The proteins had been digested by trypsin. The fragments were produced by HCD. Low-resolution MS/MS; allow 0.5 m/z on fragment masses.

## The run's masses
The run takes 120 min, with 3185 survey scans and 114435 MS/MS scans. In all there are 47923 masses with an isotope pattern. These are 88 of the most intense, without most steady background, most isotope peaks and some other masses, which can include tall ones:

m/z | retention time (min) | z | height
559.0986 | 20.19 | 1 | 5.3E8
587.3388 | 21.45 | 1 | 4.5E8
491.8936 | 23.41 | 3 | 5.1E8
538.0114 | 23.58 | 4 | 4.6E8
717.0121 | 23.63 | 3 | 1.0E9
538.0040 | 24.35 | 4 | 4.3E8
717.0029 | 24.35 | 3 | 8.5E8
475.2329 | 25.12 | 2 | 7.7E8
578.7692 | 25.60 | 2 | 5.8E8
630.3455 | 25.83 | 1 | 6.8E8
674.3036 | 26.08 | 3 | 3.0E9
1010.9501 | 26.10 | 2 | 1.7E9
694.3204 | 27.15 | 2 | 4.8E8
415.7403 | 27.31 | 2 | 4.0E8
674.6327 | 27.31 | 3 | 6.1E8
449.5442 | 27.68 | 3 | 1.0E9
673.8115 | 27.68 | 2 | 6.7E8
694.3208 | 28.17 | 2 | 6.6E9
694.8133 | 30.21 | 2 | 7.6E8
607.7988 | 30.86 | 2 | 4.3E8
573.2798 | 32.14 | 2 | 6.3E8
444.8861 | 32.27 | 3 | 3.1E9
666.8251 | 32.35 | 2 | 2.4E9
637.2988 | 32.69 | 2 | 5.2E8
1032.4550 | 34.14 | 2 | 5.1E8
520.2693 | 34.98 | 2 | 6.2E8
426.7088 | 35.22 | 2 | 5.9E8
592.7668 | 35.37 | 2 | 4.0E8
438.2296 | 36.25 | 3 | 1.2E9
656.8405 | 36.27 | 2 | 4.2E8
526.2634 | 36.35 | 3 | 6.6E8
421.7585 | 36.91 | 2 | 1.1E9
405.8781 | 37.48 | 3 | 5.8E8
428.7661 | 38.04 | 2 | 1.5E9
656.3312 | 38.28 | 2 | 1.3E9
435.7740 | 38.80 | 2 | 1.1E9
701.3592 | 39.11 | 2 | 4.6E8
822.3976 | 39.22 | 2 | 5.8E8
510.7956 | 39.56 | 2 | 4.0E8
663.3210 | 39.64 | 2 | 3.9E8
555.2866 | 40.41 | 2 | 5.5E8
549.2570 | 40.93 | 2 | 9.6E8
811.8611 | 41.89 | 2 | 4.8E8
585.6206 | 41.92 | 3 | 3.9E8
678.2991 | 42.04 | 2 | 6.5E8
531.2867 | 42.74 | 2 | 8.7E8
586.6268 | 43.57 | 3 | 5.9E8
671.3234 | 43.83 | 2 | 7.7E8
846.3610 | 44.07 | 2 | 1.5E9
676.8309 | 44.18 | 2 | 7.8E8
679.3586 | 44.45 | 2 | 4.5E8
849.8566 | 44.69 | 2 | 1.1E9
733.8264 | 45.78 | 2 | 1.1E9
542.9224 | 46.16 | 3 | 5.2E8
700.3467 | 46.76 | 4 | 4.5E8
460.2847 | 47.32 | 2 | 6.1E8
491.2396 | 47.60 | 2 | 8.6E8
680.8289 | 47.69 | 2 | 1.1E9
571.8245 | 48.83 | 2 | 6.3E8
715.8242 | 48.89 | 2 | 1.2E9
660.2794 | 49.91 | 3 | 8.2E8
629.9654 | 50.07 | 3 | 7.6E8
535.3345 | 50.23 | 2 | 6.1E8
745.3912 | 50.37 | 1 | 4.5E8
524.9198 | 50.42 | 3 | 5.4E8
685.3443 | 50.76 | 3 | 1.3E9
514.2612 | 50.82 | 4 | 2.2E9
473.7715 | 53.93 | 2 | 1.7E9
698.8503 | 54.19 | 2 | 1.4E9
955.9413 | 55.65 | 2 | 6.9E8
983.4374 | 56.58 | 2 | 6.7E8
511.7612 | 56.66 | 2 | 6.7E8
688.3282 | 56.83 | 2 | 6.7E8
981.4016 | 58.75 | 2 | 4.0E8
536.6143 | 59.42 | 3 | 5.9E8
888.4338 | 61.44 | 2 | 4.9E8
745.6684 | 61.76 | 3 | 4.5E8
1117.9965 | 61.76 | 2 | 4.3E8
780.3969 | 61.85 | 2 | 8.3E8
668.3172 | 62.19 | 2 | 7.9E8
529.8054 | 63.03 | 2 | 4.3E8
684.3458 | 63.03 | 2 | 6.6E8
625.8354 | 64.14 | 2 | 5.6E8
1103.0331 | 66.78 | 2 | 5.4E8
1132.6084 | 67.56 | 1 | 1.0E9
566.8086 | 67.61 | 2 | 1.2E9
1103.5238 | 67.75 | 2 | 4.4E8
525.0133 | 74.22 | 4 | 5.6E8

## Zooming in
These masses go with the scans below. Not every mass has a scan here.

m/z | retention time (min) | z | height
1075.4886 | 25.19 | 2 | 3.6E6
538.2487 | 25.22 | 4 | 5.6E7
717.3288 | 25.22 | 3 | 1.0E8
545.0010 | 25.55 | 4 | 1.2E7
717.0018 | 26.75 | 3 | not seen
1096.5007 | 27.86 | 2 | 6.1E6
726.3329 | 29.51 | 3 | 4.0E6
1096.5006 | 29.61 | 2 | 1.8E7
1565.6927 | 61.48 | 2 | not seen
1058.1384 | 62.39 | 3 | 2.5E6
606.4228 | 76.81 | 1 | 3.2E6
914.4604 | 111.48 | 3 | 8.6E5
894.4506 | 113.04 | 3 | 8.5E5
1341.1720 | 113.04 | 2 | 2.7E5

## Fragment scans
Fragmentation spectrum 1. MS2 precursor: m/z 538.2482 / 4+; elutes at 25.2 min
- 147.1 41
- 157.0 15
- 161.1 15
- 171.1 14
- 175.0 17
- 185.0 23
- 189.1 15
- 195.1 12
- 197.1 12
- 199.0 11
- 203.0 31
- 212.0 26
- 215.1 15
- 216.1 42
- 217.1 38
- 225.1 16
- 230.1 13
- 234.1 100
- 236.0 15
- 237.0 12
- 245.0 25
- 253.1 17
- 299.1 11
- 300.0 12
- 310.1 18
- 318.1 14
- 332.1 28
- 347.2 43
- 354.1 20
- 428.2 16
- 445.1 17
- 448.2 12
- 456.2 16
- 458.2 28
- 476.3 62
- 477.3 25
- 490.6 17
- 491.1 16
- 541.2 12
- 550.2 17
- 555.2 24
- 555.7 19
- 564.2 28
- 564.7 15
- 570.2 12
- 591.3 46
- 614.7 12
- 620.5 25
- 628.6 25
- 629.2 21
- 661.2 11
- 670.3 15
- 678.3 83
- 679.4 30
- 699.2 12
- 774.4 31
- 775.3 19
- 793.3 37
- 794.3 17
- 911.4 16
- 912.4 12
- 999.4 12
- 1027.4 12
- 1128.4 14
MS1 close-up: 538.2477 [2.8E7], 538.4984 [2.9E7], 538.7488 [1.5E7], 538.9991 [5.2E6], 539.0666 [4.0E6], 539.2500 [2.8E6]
Candidate sequences: {"KTSQLTDHSEETN(+0.98)SDELSK": "high"}
Annotated peaks: y2 (234.1), y6 (678.3), y4 (476.3), y5 (591.3), y3 (347.2), y2-H2O (216.1), y1 (147.1), y7 (793.3), b7 (774.4), y4-H2O (458.2), b10 2+ (564.2), y4 isotope (477.3), b10-H2O 2+ (555.2), y7 isotope (794.3), b4 (445.1), b4-NH3 (428.2), b8 2+ (456.2), b8 (911.4), b12-H2O 2+ (670.3), b2 (230.1), b3-H2O (299.1)

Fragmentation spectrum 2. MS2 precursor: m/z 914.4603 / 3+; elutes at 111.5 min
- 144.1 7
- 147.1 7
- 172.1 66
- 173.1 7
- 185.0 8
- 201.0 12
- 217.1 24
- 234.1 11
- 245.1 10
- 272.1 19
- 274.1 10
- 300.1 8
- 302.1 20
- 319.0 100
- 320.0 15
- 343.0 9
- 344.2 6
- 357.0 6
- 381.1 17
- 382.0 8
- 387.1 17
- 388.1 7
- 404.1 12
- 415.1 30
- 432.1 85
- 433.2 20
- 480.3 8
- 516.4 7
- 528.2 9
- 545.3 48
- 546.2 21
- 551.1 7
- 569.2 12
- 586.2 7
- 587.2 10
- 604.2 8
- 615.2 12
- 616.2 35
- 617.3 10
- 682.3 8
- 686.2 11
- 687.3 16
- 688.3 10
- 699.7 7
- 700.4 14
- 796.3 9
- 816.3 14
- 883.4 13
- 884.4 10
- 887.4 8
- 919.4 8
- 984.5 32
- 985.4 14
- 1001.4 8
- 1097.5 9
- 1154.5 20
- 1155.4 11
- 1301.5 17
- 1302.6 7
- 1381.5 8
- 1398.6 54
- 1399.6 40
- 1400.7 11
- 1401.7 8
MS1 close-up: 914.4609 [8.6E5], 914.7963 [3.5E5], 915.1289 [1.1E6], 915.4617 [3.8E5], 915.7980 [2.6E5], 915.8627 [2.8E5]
Candidate sequences: {"(+43.01)-QFLLAAEAIDDIPFGITSNSDVFSK": "fairly high"}
Annotated peaks: b2 (319.0), b3 (432.1), b1 (172.1), y13 (1398.6), b4 (545.3), y13 isotope (1399.6), b5 (616.2), y9 (984.5), b3-NH3 (415.1), y2-NH3 or b3 2+ (217.1), b4 isotope (546.2), b2-NH3 (302.1), b3 isotope (433.2), y11 (1154.5), y12 (1301.5), y3 (381.1), b6 (687.3), y9 isotope (985.4), b7 (816.3), y8 (883.4), a3 (404.1), y2 (234.1), b5 isotope (617.3), y10 or b10-H2O (1097.5), b4-NH3 (528.2), y7 (796.3), y17-NH3 2+ or y17-H2O 2+ (919.4), y4 (480.3), b8 (887.4), y6 (682.3), y13-NH3 (1381.5), y12 isotope (1302.6), y13 2+ (699.7), a1 (144.1), y1 (147.1), b6 2+ (344.2)

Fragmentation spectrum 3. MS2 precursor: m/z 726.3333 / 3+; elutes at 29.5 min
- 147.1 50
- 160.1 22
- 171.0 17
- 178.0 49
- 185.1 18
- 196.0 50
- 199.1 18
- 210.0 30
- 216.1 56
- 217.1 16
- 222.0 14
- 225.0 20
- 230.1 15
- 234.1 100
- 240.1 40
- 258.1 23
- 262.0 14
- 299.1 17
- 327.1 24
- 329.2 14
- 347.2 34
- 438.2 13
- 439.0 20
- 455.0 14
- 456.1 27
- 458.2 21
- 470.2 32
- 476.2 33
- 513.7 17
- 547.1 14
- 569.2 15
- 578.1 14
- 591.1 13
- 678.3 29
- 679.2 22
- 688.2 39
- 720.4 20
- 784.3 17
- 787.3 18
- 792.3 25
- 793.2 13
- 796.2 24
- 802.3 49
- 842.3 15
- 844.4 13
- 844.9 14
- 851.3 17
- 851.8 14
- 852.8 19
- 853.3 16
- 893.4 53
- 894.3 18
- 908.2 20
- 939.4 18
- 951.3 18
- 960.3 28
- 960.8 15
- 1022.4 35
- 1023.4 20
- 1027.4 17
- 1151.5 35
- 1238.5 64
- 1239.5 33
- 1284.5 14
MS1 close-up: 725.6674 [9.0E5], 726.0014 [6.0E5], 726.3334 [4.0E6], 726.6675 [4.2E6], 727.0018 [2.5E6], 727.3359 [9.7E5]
Compared with scan 1, the neutral mass is about 27.01 Da heavier. Recurring here: scan 1's y1, y2, y3, y4, y5 and y6. Shifted by that mass, divided by the ion's charge: that scan's b10 2+ to 578.1.
Candidate sequences: {"(+27.99)-KTSQLTDHSEETNSDELSK": "fairly high"}
Annotated peaks: y2 (234.1), y11 (1238.5), y2-H2O (216.1), y8 (893.4), y1 (147.1), b7 (802.3), b2-H2O (240.1), y12 2+ (688.2), y10 (1151.5), y9 (1022.4), y3 (347.2), y4 (476.2), y11 isotope (1239.5), b8 2+ (470.2), y6 (678.3), y17 2+ (960.3), b4-NH3 (456.1), y7 (792.3), y14 2+ (796.2), b3-H2O (327.1), b2 (258.1), y4-H2O (458.2), y9 isotope (1023.4), precursor-H2O 3+ (720.4), y15 2+ (852.8), y14-H2O 2+ (787.3), y8 isotope (894.3), b8 (939.4), b15 2+ (851.3), b7-H2O (784.3), b9 2+ (513.7), b15-H2O 2+ (842.3), a2 (230.1), b11 (1284.5), b10 2+ (578.1), y3-H2O (329.2), y5 (591.1), y7 isotope (793.2)

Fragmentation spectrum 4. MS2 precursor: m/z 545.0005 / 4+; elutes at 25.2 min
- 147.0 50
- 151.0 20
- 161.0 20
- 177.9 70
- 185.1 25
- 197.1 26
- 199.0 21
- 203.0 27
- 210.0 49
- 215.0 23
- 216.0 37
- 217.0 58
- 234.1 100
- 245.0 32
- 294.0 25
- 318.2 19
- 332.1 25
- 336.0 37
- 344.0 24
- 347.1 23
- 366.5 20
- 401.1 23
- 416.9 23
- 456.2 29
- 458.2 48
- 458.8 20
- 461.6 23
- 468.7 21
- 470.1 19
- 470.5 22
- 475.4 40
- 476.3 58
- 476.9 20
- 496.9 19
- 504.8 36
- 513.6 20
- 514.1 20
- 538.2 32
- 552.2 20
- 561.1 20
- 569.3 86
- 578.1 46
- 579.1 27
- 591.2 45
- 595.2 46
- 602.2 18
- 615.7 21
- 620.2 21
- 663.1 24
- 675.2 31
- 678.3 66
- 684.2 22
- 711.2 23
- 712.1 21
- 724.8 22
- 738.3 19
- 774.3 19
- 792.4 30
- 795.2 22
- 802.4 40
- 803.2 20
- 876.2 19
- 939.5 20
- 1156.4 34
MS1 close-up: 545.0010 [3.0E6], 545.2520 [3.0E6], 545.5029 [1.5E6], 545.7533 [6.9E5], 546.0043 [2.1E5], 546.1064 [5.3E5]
Same neutral mass as scan 3, at another charge, but 4 min earlier. Shared peaks include scan 3's b10 2+, y1, y2, y3, y4, y5, y6 and y7.
Candidate sequences: {"(+27.99)-KTSQLTDHSEETNSDELSK": "medium"}
Annotated peaks: y2 (234.1), y6 (678.3), y4 (476.3), y2-NH3 (217.0), y1 (147.0), b10 2+ (578.1), y5 (591.2), b7 (802.4), b9-H2O 2+ (504.8), y7 (792.4), b4-NH3 (456.2), y3 (347.1), b8 2+ (470.5), b12-H2O 2+ (684.2), y11 2+ (620.2), b7 isotope (803.2), b9 2+ (513.6), b8 (939.5)

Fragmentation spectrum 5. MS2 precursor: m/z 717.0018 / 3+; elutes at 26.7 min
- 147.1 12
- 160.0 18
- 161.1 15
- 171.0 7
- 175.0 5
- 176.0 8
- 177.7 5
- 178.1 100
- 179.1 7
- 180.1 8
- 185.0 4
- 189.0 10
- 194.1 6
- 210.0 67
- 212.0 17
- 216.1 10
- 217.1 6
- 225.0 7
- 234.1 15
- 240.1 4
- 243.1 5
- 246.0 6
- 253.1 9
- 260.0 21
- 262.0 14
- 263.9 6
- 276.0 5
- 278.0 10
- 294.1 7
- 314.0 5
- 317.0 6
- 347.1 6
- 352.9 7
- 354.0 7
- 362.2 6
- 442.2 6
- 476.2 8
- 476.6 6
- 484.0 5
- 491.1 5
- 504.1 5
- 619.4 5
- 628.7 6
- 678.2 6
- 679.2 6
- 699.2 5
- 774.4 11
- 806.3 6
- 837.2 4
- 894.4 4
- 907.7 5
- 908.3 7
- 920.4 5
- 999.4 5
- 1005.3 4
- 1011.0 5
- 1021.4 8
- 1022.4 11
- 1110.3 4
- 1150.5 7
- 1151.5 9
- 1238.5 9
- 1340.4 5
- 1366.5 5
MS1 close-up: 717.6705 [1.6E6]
Against scan 1, the neutral mass is about 0.98 Da lighter. The peaks in common include that scan's b7, y1, y2, y3, y4 and y6.
Candidate sequences: {"KTSQLTDHSEETNSDELSK": "high"}
Annotated peaks: y2 (234.1), y1 (147.1), y9 (1022.4), b7 (774.4), y2-H2O (216.1), y10 (1151.5), y11 (1238.5), y4 (476.2), y3 (347.1), y6 (678.2), b11 2+ (628.7), b3 (317.0), y18 2+ (1011.0), b8-NH3 (894.4)

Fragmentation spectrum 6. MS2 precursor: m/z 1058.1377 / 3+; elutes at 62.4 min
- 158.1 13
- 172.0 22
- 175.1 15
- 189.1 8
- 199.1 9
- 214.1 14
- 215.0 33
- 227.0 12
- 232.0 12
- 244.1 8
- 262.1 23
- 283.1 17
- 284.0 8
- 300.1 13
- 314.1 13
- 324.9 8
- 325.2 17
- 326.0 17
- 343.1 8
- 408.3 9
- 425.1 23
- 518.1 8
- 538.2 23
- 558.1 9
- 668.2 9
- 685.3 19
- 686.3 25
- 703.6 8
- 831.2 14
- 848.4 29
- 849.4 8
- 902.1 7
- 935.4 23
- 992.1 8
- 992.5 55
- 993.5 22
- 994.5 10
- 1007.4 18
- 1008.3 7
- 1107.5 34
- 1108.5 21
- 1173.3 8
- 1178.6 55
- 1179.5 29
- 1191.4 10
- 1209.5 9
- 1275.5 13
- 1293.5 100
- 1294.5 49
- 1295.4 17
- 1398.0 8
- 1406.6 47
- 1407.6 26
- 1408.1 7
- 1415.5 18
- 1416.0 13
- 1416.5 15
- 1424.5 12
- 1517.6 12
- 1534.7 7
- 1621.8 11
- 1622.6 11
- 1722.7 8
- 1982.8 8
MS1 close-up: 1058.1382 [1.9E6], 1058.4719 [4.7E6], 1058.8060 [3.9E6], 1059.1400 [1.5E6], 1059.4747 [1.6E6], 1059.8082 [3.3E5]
Candidate sequences: {"(+43.01)-NGQPESEDKYGTTTSQLDADGSYFLYSR": "medium"}
Annotated peaks: y11 (1293.5), y10 (1178.6), y8 (992.5), y11 isotope (1294.5), y12 (1406.6), y9 (1107.5), b2 (215.0), y6 (848.4), y10 isotope (1179.5), y12 isotope (1407.6), y7 (935.4), y2 (262.1), y3 (425.1), y4 (538.2), b3 2+ (172.0), y8 isotope (993.5), y9 isotope (1108.5), y5 (685.3), y25 2+ (1415.5), b3-NH3 (326.0), y1 (175.1), b1 or y1-NH3 (158.1), y11-H2O (1275.5), y13-NH3 (1517.6), y14 (1621.8), b10 (1191.4), y15 (1722.7), y6 isotope (849.4), y2-H2O (244.1), y13 (1534.7)

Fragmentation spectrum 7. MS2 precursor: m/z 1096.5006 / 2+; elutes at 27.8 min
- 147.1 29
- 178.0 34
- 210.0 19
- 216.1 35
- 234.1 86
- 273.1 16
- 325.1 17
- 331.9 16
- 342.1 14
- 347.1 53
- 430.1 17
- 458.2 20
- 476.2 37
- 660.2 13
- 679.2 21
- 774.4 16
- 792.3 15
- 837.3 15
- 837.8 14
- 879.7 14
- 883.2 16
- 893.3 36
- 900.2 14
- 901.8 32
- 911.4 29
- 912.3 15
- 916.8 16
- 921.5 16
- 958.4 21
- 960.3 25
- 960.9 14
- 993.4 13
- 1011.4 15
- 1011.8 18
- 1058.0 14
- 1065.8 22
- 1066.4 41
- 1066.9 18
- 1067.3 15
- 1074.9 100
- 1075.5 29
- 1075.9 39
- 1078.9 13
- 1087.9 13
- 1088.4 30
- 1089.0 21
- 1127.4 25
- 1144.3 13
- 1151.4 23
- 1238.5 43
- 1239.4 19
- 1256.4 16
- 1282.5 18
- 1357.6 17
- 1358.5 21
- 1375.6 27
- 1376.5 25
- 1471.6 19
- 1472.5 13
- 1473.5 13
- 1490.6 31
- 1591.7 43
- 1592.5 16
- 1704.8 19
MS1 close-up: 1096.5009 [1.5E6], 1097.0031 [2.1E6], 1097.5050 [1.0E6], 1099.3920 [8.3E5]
Relative to scan 5, the neutral mass is about 43.00 Da heavier. Shared peaks include scan 5's y1, y2, y3, y4, y10, y11 and y18 2+.
Candidate sequences: {"(+43.01)-KTSQLTDHSEETNSDELSK": "medium"}
Annotated peaks: y2 (234.1), y3 (347.1), y14 (1591.7), y11 (1238.5), y4 (476.2), y8 (893.3), y2-H2O (216.1), y13 (1490.6), y1 (147.1), y12 (1375.6), y17 2+ (960.3), y12 isotope (1376.5), y10 (1151.4), y12-NH3 (1358.5), y12-H2O 2+ (679.2), y4-H2O (458.2), y11 isotope (1239.4), y15 (1704.8), b11-NH3 (1282.5), y12-H2O (1357.6), y7-H2O (774.4), y16 2+ (916.8), b2 (273.1), y18 2+ (1011.4), y7 (792.3), b3-H2O (342.1), y6-H2O (660.2)

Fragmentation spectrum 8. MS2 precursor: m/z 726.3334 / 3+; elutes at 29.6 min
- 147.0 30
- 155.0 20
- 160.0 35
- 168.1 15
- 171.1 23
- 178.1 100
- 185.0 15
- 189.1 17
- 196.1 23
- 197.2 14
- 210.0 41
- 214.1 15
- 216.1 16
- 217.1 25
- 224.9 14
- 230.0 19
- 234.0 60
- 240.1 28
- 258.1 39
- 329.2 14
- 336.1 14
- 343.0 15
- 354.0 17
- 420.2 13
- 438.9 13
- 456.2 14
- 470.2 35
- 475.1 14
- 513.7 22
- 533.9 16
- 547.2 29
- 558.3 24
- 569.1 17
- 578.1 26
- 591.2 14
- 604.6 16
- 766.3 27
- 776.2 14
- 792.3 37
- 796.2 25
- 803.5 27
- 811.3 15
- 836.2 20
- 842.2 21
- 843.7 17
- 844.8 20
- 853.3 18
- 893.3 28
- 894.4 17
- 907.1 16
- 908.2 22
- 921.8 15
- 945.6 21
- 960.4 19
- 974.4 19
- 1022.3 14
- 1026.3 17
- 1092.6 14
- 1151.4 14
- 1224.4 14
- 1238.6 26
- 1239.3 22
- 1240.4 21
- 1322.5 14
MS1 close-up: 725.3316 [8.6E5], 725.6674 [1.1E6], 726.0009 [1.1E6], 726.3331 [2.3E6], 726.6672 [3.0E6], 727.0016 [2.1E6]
Same precursor as scan 3 and at about the same time. The peaks in common include that scan's y5, y7, y8, y9, y10, y11, y14 2+ and y17 2+.
Candidate sequences: {"(+27.99)-KTSQLTDHSEETNSDELSK": "fairly high"}
Annotated peaks: y2 (234.0), b2 (258.1), y7 (792.3), b8 2+ (470.2), y1 (147.0), y8 (893.3), b2-H2O (240.1), y11 (1238.6), b10 2+ (578.1), y14 2+ (796.2), a5 (558.3), b9 2+ (513.7), y17 2+ (960.4), a2 (230.0), y15 2+ (853.3), b9 (1026.3), y8 isotope (894.4), y2-H2O (216.1), y9 (1022.3), y10 (1151.4), y5 (591.2)

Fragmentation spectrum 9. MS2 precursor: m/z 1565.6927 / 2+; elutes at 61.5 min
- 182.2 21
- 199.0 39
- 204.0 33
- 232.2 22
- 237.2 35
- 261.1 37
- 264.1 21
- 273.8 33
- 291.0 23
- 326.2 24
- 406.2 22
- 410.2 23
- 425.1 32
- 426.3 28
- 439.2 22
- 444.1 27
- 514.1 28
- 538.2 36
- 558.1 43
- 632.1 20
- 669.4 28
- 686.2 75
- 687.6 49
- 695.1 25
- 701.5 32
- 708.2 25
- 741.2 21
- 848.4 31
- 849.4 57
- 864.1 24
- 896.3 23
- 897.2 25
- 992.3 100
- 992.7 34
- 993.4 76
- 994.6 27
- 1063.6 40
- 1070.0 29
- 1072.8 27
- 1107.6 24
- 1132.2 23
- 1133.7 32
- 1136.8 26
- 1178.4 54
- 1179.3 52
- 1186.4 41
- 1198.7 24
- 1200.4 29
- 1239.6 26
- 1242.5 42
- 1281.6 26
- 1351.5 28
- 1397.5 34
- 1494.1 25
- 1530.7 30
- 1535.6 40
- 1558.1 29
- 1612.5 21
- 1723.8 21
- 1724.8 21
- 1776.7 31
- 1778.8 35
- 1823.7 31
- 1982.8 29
Candidate sequences: {"NGQPESEDKYGTTTSQ(+0.98)LDADGSYFLYSR": "low", "N(+0.98)GQPESEDKYGTTTSQLDADGSYFLYSR": "very low"}
Annotated peaks, taking the likeliest candidate: y8 (992.3), y10 (1178.4), y13 (1535.6), y4 (538.2), y3 (425.1), y6 (848.4), b20 2+ (1070.0), y18 (1982.8), y9 (1107.6), y15 (1723.8), y15 isotope (1724.8)

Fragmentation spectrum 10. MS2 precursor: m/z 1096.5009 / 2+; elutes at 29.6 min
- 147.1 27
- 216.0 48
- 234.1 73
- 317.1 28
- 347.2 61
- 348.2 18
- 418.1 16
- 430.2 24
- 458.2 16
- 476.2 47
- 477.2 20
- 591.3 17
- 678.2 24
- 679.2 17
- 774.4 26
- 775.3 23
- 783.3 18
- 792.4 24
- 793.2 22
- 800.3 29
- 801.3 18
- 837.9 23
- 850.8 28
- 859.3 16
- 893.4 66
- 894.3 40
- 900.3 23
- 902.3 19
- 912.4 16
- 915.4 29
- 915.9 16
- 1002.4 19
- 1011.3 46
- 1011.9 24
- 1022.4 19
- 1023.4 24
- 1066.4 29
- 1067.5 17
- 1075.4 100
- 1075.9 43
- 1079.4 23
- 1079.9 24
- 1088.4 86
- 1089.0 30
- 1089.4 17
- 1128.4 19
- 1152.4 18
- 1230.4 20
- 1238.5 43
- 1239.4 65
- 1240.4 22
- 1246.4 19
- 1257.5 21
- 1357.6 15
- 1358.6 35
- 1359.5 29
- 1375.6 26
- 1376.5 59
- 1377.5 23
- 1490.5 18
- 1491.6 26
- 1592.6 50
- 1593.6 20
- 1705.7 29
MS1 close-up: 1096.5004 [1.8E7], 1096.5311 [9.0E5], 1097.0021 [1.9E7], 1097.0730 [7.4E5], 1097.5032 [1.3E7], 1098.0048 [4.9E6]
Relative to scan 5, this peptide measures about 43.00 Da heavier. Shared peaks include that scan's y1, y2, y3, y4, y6, y9, y11 and y18 2+.
Candidate sequences: {"(+43.01)-KTSQLTDHSEETNSDELSK": "medium"}
Annotated peaks: precursor-NH3 2+ (1088.4), y2 (234.1), y8 (893.4), y3 (347.2), y4 (476.2), y18 2+ (1011.3), y11 (1238.5), y8 isotope (894.3), b7-NH3 (800.3), y1 (147.1), y12 (1375.6), y6 (678.2), y7 (792.4), b9-H2O (1023.4), y4 isotope (477.2), y9 (1022.4), b10-H2O (1152.4), y13 (1490.5), b7-NH3 isotope (801.3), y5 (591.3), y4-H2O (458.2), y12-H2O (1357.6)

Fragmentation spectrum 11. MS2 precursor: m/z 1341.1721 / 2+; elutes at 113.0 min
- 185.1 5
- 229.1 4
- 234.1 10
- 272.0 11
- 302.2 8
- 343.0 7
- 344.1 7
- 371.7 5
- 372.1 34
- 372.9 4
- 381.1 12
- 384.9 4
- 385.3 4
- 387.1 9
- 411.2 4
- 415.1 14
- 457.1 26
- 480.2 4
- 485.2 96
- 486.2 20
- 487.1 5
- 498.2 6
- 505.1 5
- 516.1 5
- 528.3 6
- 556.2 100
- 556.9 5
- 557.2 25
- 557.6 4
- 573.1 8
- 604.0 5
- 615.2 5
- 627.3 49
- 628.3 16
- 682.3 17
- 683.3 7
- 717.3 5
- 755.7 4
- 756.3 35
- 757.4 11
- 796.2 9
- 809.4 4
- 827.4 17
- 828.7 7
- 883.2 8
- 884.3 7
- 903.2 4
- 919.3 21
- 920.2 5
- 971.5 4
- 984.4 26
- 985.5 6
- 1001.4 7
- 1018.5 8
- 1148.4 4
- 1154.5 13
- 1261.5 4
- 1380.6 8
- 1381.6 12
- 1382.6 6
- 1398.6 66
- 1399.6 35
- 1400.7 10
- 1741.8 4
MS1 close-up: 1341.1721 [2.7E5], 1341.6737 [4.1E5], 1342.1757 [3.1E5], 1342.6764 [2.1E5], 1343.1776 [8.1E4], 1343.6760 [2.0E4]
Relative to scan 2, the neutral mass is about 60.03 Da lighter. The peaks in common include scan 2's y3, y4, y6, y7, y8, y9, y11 and y13. Moved by the same mass: that scan's b3 to 372.1, b4 to 485.2, b5 to 556.2, b6 to 627.3, b7 to 756.3.
Candidate sequences: {"(-17.03)-QFLLAAEAIDDIPFGITSNSDVFSK": "high"}
Annotated peaks: b5 (556.2), b4 (485.2), y13 (1398.6), b6 (627.3), b7 (756.3), y13 isotope (1399.6), b3 (372.1), a4 (457.1), y9 (984.4), y17-H2O 2+ or y17-NH3 2+ (919.3), b4 isotope (486.2), b8 (827.4), y6 (682.3), b6 isotope (628.3), y11 (1154.5), y3 (381.1), y13-NH3 (1381.6), b7 isotope (757.4), y2 (234.1), y7 (796.2), y8 (883.2), b13 (1380.6), a3 (344.1), y6 isotope (683.3), a5 (528.3), y9 isotope (985.5), y13-NH3 isotope (1382.6), y16 (1741.8), y4 (480.2), b8-H2O (809.4), b3 isotope (372.9)

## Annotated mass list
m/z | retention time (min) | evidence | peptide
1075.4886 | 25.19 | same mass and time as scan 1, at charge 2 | KTSQLTDHSEETN(+0.98)SDELSK
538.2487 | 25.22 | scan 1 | KTSQLTDHSEETN(+0.98)SDELSK
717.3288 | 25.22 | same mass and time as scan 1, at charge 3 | KTSQLTDHSEETN(+0.98)SDELSK
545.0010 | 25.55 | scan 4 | (+27.99)-KTSQLTDHSEETNSDELSK (uncertain)
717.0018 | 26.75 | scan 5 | KTSQLTDHSEETNSDELSK
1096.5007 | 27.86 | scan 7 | (+43.01)-KTSQLTDHSEETNSDELSK (uncertain)
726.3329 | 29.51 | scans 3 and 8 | (+27.99)-KTSQLTDHSEETNSDELSK
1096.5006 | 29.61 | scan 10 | (+43.01)-KTSQLTDHSEETNSDELSK (uncertain)
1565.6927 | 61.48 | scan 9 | NGQPESEDKYGTTTSQ(+0.98)LDADGSYFLYSR (only a guess)
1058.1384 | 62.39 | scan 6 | (+43.01)-NGQPESEDKYGTTTSQLDADGSYFLYSR (uncertain)
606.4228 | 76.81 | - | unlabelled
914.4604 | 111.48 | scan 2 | (+43.01)-QFLLAAEAIDDIPFGITSNSDVFSK
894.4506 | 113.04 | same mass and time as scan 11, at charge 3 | (-17.03)-QFLLAAEAIDDIPFGITSNSDVFSK
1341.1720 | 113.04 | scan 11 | (-17.03)-QFLLAAEAIDDIPFGITSNSDVFSK